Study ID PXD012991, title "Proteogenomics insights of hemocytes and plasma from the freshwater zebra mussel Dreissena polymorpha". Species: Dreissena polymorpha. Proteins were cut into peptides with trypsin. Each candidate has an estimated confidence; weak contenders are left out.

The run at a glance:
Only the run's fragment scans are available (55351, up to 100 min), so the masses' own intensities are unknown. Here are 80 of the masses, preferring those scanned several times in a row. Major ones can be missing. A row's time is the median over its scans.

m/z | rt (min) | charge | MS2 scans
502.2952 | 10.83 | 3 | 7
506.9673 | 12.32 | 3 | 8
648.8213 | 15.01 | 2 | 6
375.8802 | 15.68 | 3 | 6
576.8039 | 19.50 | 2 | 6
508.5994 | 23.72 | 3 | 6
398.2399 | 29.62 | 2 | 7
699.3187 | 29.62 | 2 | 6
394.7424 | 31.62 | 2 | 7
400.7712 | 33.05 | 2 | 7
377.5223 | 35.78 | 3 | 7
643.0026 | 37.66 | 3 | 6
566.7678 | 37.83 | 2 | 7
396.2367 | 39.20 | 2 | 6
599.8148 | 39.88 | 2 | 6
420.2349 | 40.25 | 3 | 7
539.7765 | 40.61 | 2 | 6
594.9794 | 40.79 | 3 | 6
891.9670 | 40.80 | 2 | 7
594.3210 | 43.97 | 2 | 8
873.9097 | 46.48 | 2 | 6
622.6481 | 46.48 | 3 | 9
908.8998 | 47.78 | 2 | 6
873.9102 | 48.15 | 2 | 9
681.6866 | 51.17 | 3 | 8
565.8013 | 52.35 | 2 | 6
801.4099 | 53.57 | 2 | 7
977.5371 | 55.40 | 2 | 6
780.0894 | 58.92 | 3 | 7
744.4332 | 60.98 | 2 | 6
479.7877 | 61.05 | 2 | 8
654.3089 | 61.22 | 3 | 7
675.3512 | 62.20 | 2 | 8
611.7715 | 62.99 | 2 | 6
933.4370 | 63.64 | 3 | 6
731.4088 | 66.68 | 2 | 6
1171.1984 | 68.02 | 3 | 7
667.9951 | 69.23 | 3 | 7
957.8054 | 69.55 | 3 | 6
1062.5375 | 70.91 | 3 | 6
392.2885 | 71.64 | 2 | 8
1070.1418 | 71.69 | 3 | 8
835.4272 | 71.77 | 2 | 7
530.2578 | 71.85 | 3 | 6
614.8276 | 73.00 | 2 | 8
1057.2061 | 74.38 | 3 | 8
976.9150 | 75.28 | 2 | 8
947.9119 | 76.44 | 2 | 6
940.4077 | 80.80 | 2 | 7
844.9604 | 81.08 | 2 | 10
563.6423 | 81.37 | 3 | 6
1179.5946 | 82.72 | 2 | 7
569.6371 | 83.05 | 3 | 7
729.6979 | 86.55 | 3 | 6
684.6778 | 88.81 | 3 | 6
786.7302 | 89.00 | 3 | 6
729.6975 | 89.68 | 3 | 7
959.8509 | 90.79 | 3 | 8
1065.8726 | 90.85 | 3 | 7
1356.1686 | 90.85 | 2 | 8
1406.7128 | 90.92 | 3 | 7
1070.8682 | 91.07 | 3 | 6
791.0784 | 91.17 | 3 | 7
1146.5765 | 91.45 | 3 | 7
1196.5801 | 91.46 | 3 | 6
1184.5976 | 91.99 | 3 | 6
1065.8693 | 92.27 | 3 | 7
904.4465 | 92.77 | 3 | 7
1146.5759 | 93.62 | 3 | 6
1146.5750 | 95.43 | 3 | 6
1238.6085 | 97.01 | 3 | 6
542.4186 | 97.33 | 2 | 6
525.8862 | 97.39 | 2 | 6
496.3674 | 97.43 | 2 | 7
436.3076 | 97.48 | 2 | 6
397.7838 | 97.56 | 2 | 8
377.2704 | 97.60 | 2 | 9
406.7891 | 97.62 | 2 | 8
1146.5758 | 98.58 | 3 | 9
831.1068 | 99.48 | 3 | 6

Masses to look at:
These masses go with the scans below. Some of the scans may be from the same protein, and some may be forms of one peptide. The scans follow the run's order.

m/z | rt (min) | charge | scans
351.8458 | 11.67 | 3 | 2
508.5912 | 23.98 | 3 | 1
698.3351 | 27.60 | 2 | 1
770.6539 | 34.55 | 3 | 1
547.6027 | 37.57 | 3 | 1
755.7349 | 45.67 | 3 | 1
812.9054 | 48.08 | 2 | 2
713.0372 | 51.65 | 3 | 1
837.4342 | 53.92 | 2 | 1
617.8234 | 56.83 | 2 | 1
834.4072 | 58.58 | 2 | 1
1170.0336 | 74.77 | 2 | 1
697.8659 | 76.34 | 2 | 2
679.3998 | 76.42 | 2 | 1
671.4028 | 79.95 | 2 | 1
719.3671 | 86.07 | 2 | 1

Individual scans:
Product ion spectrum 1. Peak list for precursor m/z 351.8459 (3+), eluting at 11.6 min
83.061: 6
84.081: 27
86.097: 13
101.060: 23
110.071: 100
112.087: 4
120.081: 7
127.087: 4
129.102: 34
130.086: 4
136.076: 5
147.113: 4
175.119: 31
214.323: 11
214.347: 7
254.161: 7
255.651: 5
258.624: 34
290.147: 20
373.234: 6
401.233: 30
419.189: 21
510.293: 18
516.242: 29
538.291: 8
Match: RPFHPEDR
Estimated confidence: almost certain, 99%
Other possibilities: none in contention
Assignments: 110.071 imm H, 258.624 y4^2, 175.119 y1, 401.233 b3, 516.242 y4, 419.189 y3, 290.147 y2, 510.293 a4, 538.291 b4, 120.081 imm F, 254.161 b2, 373.234 a3, 112.087 imm R-NH3

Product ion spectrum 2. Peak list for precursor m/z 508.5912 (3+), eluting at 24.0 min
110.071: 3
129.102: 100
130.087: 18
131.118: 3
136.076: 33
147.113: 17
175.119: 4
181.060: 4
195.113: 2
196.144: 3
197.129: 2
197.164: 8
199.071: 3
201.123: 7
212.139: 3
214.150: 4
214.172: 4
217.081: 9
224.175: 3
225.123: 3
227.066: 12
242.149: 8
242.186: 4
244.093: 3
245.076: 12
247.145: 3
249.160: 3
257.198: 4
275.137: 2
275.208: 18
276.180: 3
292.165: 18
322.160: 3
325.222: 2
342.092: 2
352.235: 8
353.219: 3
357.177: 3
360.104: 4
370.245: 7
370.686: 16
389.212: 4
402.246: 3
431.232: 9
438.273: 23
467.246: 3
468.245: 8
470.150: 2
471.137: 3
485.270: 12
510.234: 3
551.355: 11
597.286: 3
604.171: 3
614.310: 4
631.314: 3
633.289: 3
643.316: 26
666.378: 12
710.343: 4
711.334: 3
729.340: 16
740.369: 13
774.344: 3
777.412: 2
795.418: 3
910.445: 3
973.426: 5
Match: KLQDEDEDLYKK
Estimated confidence: almost certain, 99%
Other possibilities: none in contention
Assignments: 129.102 y1-H2O, 136.076 imm Y, 438.273 y3, 275.208 y2, 292.165 int YK, 130.087 y1-NH3, 147.113 y1, 729.340 b6, 245.076 int DE, 666.378 y5, 485.270 b4, 227.066 int DE-H2O, 551.355 y4, 217.081 int DE-CO, 242.149 int LQ, 468.245 b4-NH3, 352.235 b3-H2O, 370.245 b3, 257.198 y2-H2O, 614.310 b5, 389.212 y6-H2O^2, 360.104 int DED, 242.186 b2, 795.418 y6, 353.219 b3-NH3, 276.180 y4^2, 244.093 int QD, 597.286 b5-NH3, 224.175 b2-H2O, 711.334 b6-H2O, 633.289 y10-NH3^2, 910.445 y7, 357.177 int LQD, 777.412 y6-H2O, 342.092 int DED-H2O

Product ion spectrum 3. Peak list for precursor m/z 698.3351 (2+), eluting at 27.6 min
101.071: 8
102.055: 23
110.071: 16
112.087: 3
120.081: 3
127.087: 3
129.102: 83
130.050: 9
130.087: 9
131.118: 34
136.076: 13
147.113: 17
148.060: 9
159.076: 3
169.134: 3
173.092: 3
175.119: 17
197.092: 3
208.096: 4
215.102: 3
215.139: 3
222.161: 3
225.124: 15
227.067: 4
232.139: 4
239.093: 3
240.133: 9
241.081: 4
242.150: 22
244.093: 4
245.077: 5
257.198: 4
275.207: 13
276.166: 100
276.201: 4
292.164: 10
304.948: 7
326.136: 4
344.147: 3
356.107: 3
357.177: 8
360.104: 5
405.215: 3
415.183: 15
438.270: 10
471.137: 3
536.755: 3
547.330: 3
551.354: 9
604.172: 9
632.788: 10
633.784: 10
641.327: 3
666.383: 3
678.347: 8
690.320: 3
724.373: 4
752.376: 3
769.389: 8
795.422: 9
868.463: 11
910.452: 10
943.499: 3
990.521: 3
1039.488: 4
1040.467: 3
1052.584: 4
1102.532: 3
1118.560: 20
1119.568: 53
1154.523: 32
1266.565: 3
Relative to scan 2, this peptide measures about 128.10 Da lighter. The peaks in common include that scan's y1, y2, y3, y4, y5, y6 and y7. Moved by the same mass: that scan's b3 to 242.150 (b2 here), b4 to 357.177 (b3 here).
Match: LQDEDEDLYKK
Estimated confidence: almost certain, 99%
Other possibilities: none in contention
Assignments: 129.102 y1-H2O, 1154.523 y9, 102.055 imm E, 242.150 b2, 147.113 y1, 225.124 b2-NH3, 275.207 y2, 136.076 imm Y, 632.788 y10-H2O^2, 438.270 y3, 910.452 y7, 130.087 y1-NH3, 551.354 y4, 795.422 y6, 357.177 b3, 101.071 imm Q, 360.104 int DED, 1039.488 y8, 257.198 y2-H2O, 666.383 y5

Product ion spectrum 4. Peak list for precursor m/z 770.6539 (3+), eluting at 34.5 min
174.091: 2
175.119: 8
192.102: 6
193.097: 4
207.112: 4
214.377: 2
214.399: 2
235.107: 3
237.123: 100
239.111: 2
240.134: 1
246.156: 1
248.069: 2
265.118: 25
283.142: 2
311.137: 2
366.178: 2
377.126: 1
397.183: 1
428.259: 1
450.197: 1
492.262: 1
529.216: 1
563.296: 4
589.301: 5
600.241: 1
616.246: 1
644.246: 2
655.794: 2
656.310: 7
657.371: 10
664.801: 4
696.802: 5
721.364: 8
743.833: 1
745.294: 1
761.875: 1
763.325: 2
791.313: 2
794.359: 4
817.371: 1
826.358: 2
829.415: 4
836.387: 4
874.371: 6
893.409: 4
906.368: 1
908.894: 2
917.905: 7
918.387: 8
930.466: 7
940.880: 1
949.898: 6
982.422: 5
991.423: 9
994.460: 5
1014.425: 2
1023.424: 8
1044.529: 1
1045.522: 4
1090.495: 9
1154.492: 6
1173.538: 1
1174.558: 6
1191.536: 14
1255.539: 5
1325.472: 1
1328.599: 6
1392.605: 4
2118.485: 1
Match: TYFSC(cam)TSAHTC(cam)TGDGTAM(ox)VAR
Estimated confidence: highly likely, 90%
Other possibilities: none in contention
Assignments: 237.123 a2, 265.118 b2, 1191.536 y12-CH4SO, 657.371 y7-CH4SO, 1090.495 y11-CH4SO, 991.423 y19-CH4SO^2, 175.119 y1, 721.364 y7, 1023.424 y19^2, 930.466 y10-CH4SO, 1154.492 y11, 1328.599 y13-CH4SO, 949.898 y18^2, 874.371 y17-CH4SO^2, 696.802 y13^2, 1255.539 y12, 994.460 y10, 829.415 y9-CH4SO, 664.801 y13-CH4SO^2, 893.409 y9, 207.112 int FS-CO, 836.387 y8, 563.296 y5, 1392.605 y13, 794.359 y16-CH4SO^2, 235.107 int FS, 1014.425 y19-H2O^2, 283.142 int YF-CO, 826.358 y16^2, 248.069 int SC(cam), 311.137 int YF, 246.156 y2, 940.880 y18-H2O^2, 906.368 y17^2, 397.183 int TSAH, 492.262 y4, 428.259 y4-CH4SO

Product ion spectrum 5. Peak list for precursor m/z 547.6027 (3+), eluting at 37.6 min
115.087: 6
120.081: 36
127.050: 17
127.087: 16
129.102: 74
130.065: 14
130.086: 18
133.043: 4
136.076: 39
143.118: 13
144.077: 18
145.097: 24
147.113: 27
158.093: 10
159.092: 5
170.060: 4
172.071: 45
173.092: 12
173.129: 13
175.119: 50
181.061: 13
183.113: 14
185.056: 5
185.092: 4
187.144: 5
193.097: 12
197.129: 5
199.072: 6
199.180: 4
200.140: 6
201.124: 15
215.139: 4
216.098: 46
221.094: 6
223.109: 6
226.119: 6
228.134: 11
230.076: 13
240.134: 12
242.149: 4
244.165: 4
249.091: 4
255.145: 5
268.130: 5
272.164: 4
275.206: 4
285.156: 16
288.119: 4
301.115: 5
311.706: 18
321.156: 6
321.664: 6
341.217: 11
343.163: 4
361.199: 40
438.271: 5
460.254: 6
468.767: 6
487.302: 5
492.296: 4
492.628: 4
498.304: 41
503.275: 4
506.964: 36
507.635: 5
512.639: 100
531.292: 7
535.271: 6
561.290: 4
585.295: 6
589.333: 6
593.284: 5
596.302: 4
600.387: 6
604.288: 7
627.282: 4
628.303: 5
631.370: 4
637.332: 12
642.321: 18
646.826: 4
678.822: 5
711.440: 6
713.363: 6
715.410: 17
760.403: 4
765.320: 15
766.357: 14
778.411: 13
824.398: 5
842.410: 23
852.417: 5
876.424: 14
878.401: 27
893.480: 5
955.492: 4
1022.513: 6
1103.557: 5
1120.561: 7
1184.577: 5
Match: NGITADNLEQM(ox)YKK
Estimated confidence: almost certain, 99%
Other possibilities: none in contention
Assignments: 129.102 y1-H2O, 172.071 b2, 136.076 imm Y, 147.113 y1, 842.410 y6, 130.086 y1-NH3, 144.077 a2, 285.156 b3, 778.411 y6-CH4SO, 1120.561 y9-CH4SO, 535.271 y8^2, 713.363 y5, 678.822 y11^2, 628.303 y10^2, 824.398 y6-H2O, 268.130 b3-NH3, 438.271 y3, 275.206 y2, 955.492 y7, 503.275 y8-CH4SO^2, 596.302 y10-CH4SO^2, 646.826 y11-CH4SO^2

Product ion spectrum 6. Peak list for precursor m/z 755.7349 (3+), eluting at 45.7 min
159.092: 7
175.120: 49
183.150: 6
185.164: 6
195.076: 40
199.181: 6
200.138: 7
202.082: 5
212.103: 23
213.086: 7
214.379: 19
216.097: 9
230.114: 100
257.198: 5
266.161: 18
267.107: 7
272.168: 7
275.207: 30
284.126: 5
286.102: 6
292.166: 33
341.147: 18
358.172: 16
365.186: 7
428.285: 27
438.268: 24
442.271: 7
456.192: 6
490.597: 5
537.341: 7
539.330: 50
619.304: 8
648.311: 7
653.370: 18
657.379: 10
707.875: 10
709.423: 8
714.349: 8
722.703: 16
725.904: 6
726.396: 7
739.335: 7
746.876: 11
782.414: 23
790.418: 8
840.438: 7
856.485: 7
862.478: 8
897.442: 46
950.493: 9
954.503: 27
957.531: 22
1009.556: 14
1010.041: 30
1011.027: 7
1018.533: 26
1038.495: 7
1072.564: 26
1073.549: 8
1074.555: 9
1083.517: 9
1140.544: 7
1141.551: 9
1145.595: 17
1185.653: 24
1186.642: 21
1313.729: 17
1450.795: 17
Match: TQQTNIEHKLDTFTAVYKK
Estimated confidence: almost certain, 99%
Other possibilities: none in contention
Assignments: 230.114 b2, 292.166 int YK, 1010.041 y17-NH3^2, 275.207 y2, 954.503 y16^2, 1072.564 y9, 1018.533 y17^2, 438.268 y3, 1185.653 y10, 212.103 b2-H2O, 957.531 y8, 341.147 b3-NH3, 266.161 int HK, 1313.729 y11, 1450.795 y12, 358.172 b3, 1009.556 y17-H2O^2, 657.379 y11^2, 216.097 int TN, 709.423 y6, 790.418 y13^2, 1073.549 y18-H2O^2, 267.107 int EH, 856.485 y7, 537.341 y4, 213.086 b2-NH3, 725.904 y12^2, 257.198 y2-H2O

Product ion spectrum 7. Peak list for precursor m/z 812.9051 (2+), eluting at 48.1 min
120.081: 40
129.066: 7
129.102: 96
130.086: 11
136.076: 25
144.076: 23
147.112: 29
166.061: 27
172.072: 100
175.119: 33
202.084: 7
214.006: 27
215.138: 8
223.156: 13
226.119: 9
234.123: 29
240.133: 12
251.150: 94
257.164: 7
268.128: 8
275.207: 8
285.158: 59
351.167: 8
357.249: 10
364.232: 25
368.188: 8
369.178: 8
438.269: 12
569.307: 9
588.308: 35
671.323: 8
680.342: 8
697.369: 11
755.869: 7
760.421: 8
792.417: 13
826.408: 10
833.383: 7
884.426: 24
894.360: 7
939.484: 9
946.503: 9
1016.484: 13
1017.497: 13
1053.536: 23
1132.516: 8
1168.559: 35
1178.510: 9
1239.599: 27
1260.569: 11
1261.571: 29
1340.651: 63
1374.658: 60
Relative to scan 5, the neutral mass is about 15.99 Da lighter. The peaks in common include scan 5's b2, b3, y1, y2 and y3. Moved by the same mass: that scan's y5 to 697.369, y6 to 826.408, y7 to 939.484.
Match: NGITADNLEQMYKK
Estimated confidence: almost certain, 99%
Other possibilities: none in contention
Assignments: 172.072 b2, 129.102 y1-H2O, 1340.651 y11, 285.158 b3, 1168.559 y9, 147.112 y1, 1239.599 y10, 136.076 imm Y, 144.076 a2, 1053.536 y8, 438.269 y3, 697.369 y5, 130.086 y1-NH3, 826.408 y6, 569.307 y4, 939.484 y7, 680.342 y5-NH3, 215.138 int IT, 368.188 b4-H2O, 275.207 y2, 268.128 b3-NH3, 369.178 b4-NH3, 755.869 y13^2, 257.164 a3

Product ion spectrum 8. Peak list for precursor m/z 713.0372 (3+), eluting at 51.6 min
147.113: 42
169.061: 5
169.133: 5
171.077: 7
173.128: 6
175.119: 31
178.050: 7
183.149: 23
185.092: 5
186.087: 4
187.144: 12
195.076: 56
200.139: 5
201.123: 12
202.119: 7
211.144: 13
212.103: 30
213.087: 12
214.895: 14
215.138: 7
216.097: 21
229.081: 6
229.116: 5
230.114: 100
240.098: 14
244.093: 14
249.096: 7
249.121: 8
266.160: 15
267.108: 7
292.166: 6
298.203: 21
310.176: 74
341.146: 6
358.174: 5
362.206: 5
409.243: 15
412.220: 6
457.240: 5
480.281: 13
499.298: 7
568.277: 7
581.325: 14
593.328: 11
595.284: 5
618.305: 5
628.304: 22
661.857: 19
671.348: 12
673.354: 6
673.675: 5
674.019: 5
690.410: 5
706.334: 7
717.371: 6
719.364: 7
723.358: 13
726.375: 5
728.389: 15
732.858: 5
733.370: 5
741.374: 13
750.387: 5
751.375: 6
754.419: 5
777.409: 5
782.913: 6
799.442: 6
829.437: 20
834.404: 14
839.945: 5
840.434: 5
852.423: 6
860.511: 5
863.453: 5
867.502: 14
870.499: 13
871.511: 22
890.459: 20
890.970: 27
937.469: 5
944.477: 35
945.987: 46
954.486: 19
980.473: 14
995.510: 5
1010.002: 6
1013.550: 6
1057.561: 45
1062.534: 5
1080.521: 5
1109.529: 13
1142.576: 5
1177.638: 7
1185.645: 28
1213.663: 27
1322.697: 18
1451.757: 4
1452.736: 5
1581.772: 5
Against scan 6, the neutral mass is about 128.09 Da lighter. The peaks in common include scan 6's b2 and b3. Moved by the same mass: scan 6's y2 to 147.113 (y1 here), y3 to 310.176 (y2 here), y4 to 409.243 (y3 here), y6 to 581.325 (y5 here), y7 to 728.389 (y6 here).
Match: TQQTNIEHKLDTFTAVYK
Estimated confidence: almost certain, 99%
Other possibilities: none in contention
Assignments: 230.114 b2, 310.176 y2, 945.987 y16-NH3^2, 1057.561 y9, 147.113 y1, 944.477 y8, 212.103 b2-H2O, 1185.645 y10, 216.097 int TN, 829.437 y7, 890.459 y15^2, 954.486 y16^2, 661.857 y11^2, 1322.697 y11, 409.243 y3, 728.389 y6, 266.160 int HK, 581.325 y5, 480.281 y4, 201.123 int LD-CO, 213.087 b2-NH3, 593.328 y10^2, 249.121 int TF, 249.096 int EH-H2O, 202.119 a2, 267.108 int EH, 717.371 y12-H2O^2, 782.913 y13^2, 1010.002 y17-NH3^2, 341.146 b3-NH3, 292.166 y2-H2O, 229.116 int LD, 457.240 int QTNI, 839.945 y14^2, 726.375 y12^2, 358.174 b3, 1062.534 b9-H2O, 1451.757 y12

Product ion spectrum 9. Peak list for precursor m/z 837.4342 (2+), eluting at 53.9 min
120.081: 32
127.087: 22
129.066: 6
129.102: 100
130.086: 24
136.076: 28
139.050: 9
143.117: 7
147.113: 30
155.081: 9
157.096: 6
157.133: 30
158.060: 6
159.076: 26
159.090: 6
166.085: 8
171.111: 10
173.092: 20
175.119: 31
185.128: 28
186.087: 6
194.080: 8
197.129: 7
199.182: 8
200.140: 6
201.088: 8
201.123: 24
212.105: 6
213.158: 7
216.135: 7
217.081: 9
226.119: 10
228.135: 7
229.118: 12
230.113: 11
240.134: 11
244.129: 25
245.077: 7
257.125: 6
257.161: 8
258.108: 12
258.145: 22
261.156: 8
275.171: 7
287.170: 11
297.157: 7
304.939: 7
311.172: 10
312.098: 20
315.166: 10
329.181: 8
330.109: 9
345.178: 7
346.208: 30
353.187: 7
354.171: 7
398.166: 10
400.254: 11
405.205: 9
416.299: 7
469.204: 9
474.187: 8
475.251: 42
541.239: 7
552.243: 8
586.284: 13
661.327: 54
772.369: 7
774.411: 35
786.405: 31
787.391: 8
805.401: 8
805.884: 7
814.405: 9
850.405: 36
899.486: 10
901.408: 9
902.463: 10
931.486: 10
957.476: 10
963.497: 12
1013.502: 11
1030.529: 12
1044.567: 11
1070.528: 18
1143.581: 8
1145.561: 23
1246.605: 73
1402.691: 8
Match: LASGVTDQQLWEAQK
Estimated confidence: highly likely, 90%
Other possibilities: none in contention
Assignments: 129.102 y1-H2O, 1246.605 y10, 661.327 y5, 475.251 y4, 774.411 y6, 147.113 y1, 346.208 y3, 157.133 a2, 185.128 b2, 244.129 int SGV, 130.086 y1-NH3, 1145.561 y9, 258.145 y2-NH3, 1030.529 y8, 1013.502 y8-NH3, 311.172 b4-H2O, 902.463 y7, 315.166 int ASGV, 226.119 int SGV-H2O, 257.161 y2-H2O, 329.181 b4, 1402.691 y12, 275.171 y2, 345.178 int SGVT, 159.090 imm W

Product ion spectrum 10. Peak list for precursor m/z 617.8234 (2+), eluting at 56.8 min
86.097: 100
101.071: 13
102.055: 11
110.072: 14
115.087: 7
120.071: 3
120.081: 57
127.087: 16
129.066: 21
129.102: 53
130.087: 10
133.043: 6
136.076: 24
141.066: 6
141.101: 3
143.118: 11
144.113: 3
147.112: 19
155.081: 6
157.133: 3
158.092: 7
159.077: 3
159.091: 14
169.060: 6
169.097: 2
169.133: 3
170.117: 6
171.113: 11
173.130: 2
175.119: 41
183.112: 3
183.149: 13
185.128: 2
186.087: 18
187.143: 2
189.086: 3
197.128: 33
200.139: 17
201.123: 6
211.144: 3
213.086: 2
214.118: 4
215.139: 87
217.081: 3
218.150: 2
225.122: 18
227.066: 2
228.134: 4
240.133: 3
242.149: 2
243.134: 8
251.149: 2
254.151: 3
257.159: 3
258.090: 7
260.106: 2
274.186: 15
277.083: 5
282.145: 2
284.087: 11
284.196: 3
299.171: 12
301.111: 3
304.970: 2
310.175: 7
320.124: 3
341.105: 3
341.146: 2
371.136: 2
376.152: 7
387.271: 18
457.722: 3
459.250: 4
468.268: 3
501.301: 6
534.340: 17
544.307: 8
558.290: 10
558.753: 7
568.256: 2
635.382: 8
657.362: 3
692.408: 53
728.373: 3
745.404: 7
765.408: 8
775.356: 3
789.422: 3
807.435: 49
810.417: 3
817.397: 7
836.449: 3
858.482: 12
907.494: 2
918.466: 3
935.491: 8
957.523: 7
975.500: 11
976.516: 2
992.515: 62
Match: EIGQDGTFLVR
Estimated confidence: almost certain, 99%
Other possibilities: none in contention
Assignments: 86.097 imm L/I, 215.139 a2, 992.515 y9, 120.081 imm F, 692.408 y6, 807.435 y7, 175.119 y1, 225.122 b2-H2O, 186.087 int GQ, 387.271 y3, 534.340 y4, 274.186 y2, 101.071 imm Q, 299.171 int IGQ, 102.055 a1, 171.113 int IG, 143.118 int IG-CO, 635.382 y5, 243.134 b2, 935.491 y8, 158.092 y1-NH3, 141.066 int GT-H2O, 459.250 y8-H2O^2, 159.077 int GT, 918.466 y8-NH3, 257.159 y2-NH3, 789.422 y7-H2O, 282.145 b3-H2O

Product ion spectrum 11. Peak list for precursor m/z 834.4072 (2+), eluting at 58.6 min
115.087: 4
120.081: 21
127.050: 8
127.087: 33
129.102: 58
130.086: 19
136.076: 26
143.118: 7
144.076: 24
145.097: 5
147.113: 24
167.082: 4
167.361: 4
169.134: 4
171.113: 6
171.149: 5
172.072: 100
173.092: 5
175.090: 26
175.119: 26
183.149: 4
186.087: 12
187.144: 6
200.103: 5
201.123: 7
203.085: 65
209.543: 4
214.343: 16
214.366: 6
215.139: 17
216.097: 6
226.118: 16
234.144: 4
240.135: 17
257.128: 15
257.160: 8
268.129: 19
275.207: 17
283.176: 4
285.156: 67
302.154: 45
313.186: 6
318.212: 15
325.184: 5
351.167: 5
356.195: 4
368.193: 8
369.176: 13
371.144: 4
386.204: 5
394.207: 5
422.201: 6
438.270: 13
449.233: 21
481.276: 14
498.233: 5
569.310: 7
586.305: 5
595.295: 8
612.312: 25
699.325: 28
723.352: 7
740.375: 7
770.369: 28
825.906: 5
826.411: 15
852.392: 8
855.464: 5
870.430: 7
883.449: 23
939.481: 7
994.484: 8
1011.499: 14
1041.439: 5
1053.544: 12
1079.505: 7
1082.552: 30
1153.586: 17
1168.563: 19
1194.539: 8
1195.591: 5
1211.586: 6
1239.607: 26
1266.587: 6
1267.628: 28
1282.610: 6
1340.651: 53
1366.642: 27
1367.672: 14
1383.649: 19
Match: not identified

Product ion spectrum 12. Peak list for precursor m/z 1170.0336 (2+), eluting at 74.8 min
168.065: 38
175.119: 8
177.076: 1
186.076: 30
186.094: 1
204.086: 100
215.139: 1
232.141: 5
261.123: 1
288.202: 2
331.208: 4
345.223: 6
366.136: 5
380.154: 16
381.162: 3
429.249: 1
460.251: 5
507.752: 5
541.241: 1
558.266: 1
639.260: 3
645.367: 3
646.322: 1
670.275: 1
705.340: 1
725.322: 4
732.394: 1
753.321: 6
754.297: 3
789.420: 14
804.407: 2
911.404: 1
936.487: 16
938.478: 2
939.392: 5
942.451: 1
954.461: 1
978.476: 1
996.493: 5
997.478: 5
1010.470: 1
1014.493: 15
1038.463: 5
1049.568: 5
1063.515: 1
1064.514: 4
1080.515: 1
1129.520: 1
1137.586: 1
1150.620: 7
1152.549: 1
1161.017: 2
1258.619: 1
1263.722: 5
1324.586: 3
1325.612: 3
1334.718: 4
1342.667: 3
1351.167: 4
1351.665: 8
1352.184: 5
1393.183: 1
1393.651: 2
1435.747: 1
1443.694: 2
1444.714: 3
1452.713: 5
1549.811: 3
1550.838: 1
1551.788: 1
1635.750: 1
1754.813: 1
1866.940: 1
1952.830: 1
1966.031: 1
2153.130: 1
Match: NPAGFAFVEFEDPRDADDAVR at M+1
Estimated confidence: highly likely, 90%
Other possibilities: none in contention
Assignments: 1014.493 y9, 175.119 y1, 345.223 y3, 997.478 y9-NH3, 460.251 y4, 996.493 y9-H2O, 1324.586 b12, 1161.017 prec-NH3^2, 804.407 b8, 558.266 b6, 646.322 y6, 705.340 b7, 1080.515 b10, 1129.520 y10, 541.241 b6-NH3

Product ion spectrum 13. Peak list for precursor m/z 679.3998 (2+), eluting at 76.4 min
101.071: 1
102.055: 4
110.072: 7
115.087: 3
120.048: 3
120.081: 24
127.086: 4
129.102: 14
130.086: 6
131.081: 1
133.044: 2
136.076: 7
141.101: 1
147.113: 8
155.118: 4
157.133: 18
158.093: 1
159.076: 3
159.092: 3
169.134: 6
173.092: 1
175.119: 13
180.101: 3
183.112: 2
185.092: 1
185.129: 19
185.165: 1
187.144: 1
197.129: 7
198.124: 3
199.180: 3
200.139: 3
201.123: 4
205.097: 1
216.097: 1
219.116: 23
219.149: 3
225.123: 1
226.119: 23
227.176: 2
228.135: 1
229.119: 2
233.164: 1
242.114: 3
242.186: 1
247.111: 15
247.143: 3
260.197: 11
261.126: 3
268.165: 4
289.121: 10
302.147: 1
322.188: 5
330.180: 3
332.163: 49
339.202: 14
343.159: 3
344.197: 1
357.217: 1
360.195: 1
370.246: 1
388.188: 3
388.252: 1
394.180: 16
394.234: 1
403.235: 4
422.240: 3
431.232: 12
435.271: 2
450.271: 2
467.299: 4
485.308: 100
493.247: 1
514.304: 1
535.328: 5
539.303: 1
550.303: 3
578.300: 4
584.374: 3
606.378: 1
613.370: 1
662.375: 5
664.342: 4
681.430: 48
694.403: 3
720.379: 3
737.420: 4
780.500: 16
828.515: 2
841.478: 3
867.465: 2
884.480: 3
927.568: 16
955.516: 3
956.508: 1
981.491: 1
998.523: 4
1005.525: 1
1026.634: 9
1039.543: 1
Match: AIM(ox)VFVPVPQLK
Estimated confidence: almost certain, 99%
Other possibilities: none in contention
Assignments: 485.308 y4, 332.163 b3, 681.430 y6, 120.081 imm F, 226.119 int PQ, 219.116 int M(ox)V-CO, 185.129 b2, 157.133 a2, 394.180 int M(ox)VF, 927.568 y8, 780.500 y7, 247.111 int M(ox)V, 339.202 int PQL, 129.102 y1-H2O, 431.232 b4, 260.197 y2, 1026.634 y9, 147.113 y1, 197.129 int VP, 169.134 int VP-CO, 130.086 y1-NH3, 467.299 y4-H2O, 578.300 b5, 268.165 b3-CH4SO, 403.235 a4, 422.240 int PVPQ, 247.143 int VF, 219.149 int VF-CO, 261.126 int IM(ox), 584.374 y5, 550.303 a5, 198.124 int PQ-CO, 242.186 y2-H2O, 370.246 y3-H2O, 344.197 int FVP, 514.304 b5-CH4SO, 493.247 int M(ox)VFV, 360.195 int IM(ox)V, 388.252 y3, 101.071 imm Q, 613.370 b6-CH4SO

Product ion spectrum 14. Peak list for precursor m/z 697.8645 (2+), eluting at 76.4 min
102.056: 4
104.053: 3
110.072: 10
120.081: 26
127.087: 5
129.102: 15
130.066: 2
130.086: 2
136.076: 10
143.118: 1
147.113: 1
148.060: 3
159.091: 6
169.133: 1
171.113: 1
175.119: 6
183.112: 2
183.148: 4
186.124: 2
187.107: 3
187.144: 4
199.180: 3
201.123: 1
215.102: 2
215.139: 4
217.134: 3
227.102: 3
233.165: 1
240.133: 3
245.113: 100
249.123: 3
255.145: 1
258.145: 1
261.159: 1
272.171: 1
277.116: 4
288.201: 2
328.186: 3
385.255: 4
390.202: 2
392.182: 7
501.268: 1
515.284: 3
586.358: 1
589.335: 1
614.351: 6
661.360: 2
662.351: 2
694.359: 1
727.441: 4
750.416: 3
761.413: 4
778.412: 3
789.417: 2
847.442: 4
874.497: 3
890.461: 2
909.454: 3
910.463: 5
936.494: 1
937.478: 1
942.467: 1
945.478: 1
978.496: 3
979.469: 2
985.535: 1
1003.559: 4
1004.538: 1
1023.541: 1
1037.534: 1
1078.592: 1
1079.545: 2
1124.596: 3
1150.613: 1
Match: LTGKDVIFEFPE
Estimated confidence: almost certain, 99%
Other possibilities: none in contention
Assignments: 245.113 y2, 120.081 imm F, 392.182 y3, 614.351 b6, 102.056 imm E, 727.441 b7, 187.144 a2, 277.116 int FE, 215.139 b2, 1003.559 b9, 227.102 y2-H2O, 249.123 int FE-CO, 328.186 int DVI, 148.060 y1, 515.284 b5, 187.107 int DV-CO, 874.497 b8, 186.124 int GK, 215.102 int DV, 390.202 int IFE, 1150.613 b10, 233.165 int IF-CO, 586.358 a6, 261.159 int IF, 985.535 b9-H2O

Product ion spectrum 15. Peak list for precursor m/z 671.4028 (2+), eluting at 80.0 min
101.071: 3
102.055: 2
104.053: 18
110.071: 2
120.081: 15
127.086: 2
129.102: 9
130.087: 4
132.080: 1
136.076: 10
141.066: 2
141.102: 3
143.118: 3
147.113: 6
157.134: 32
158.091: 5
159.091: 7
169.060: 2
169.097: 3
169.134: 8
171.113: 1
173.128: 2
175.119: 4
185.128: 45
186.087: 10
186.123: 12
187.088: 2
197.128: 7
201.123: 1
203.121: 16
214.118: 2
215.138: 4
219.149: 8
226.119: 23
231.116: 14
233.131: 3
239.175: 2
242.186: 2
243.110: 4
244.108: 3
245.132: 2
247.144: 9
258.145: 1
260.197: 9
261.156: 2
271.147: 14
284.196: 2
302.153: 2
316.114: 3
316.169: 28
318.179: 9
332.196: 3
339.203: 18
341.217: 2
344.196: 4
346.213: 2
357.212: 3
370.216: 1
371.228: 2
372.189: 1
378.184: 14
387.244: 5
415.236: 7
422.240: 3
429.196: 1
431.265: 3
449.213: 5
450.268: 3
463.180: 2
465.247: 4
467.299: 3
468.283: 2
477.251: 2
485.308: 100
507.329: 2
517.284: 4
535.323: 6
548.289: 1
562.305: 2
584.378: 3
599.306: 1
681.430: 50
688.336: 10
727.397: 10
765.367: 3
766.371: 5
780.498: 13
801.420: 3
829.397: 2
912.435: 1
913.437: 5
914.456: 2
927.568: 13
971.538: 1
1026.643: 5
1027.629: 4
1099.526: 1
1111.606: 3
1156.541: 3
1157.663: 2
Relative to scan 13, the neutral mass is about 15.99 Da lighter. Recurring here: scan 13's y1, y2, y4, y5, y6, y7, y8 and y9. Shifted by that mass: scan 13's b3 to 316.169, b4 to 415.236, b5 to 562.305.
Match: AIMVFVPVPQLK
Estimated confidence: almost certain, 99%
Other possibilities: none in contention
Assignments: 485.308 y4, 681.430 y6, 185.128 b2, 157.134 a2, 316.169 b3, 226.119 int PQ, 104.053 imm M, 339.203 int PQL, 203.121 int MV-CO, 120.081 imm F, 378.184 int MVF, 231.116 int MV, 780.498 y7, 927.568 y8, 129.102 y1-H2O, 247.144 int VF, 260.197 y2, 169.134 int VP-CO, 219.149 int VF-CO, 415.236 b4, 197.128 int VP, 147.113 y1, 535.323 int PVPQL, 1026.643 y9, 387.244 a4, 344.196 int FVP, 130.087 y1-NH3, 422.240 int PVPQ, 584.378 y5, 101.071 imm Q, 467.299 y4-H2O, 245.132 int IM, 562.305 b5, 242.186 y2-H2O, 346.213 int VFV, 371.228 y3-NH3, 468.283 y4-NH3, 477.251 int MVFV, 341.217 y6^2

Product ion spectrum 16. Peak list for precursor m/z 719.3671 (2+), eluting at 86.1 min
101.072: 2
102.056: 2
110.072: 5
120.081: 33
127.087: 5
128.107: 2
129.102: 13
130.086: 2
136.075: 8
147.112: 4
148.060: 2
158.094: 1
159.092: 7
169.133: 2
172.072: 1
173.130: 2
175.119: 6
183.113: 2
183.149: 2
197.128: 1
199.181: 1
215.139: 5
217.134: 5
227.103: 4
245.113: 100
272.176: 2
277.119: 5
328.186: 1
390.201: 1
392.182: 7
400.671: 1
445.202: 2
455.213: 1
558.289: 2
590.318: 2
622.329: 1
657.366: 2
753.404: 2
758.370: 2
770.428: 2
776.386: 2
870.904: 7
Against scan 14, this peptide measures about 43.01 Da heavier. Recurring here: scan 14's b2, y1, y2 and y3. Shifted by that mass: scan 14's b5 to 558.289.
Match: LTGK(carb)DVIFEFPE
Estimated confidence: highly likely, 90%
Other possibilities: none in contention
Assignments: 245.113 y2, 120.081 imm F, 392.182 y3, 277.119 int FE, 215.139 b2, 227.103 y2-H2O, 102.056 imm E, 148.060 y1, 558.289 b5, 445.202 int TGK(carb)D, 328.186 int DVI, 390.201 int IFE, 197.128 b2-H2O

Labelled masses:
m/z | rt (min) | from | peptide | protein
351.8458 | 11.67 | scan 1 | RPFHPEDR | Uncharacterized protein (A0A9D4N7S5)
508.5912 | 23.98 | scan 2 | KLQDEDEDLYKK | Large ribosomal subunit protein uL18 (A0A9D4J6Z2)
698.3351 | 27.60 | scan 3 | LQDEDEDLYKK | Large ribosomal subunit protein uL18 (A0A9D4J6Z2)
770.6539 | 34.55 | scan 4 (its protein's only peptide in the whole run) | TYFSC(cam)TSAHTC(cam)TGDGTAM(ox)VAR | FAD-dependent oxidoreductase 2 FAD-binding domain-containing protein (A0A9D4NP31) (rests on one peptide)
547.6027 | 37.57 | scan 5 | NGITADNLEQM(ox)YKK | Large ribosomal subunit protein uL18 (A0A9D4J6Z2)
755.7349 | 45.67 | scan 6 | TQQTNIEHKLDTFTAVYKK | 40S ribosomal protein S7 (A0A9D3YB52)
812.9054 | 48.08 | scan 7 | NGITADNLEQMYKK | Large ribosomal subunit protein uL18 (A0A9D4J6Z2)
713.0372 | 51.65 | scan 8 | TQQTNIEHKLDTFTAVYK | 40S ribosomal protein S7 (A0A9D3YB52)
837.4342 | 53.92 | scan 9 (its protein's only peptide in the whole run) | LASGVTDQQLWEAQK | Sidoreflexin (A0A9D4IVV3) (rests on one peptide)
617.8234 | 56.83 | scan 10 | EIGQDGTFLVR | SH2 domain-containing protein (A0A9D4IXH9)
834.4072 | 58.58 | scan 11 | unknown | -
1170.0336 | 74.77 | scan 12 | NPAGFAFVEFEDPRDADDAVR at M+1 | Uncharacterized protein (A0A9D4N7S5)
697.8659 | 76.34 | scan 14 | LTGKDVIFEFPE | 40S ribosomal protein S7 (A0A9D3YB52)
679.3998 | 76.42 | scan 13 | AIM(ox)VFVPVPQLK | 40S ribosomal protein S7 (A0A9D3YB52)
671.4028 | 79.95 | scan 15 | AIMVFVPVPQLK | 40S ribosomal protein S7 (A0A9D3YB52)
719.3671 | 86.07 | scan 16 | LTGK(carb)DVIFEFPE | 40S ribosomal protein S7 (A0A9D3YB52)

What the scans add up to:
- Scans 1 and 12: 2 peptides of Uncharacterized protein (DPMN_012858, A0A9D4N7S5). These scans cover residues 43-63 and 104-111 of its 199 residues.
- Scans 2, 3, 5 and 7: 3 peptides of Large ribosomal subunit protein uL18 (DPMN_151457, A0A9D4J6Z2). These scans cover residues 210-221 and 229-242 of its 299 residues.
- Scans 6, 8, 13, 14, 15 and 16: 4 peptides of 40S ribosomal protein S7 (DPMN_084510, A0A9D3YB52). These scans cover residues 58-69 and 160-190 of its 190 residues.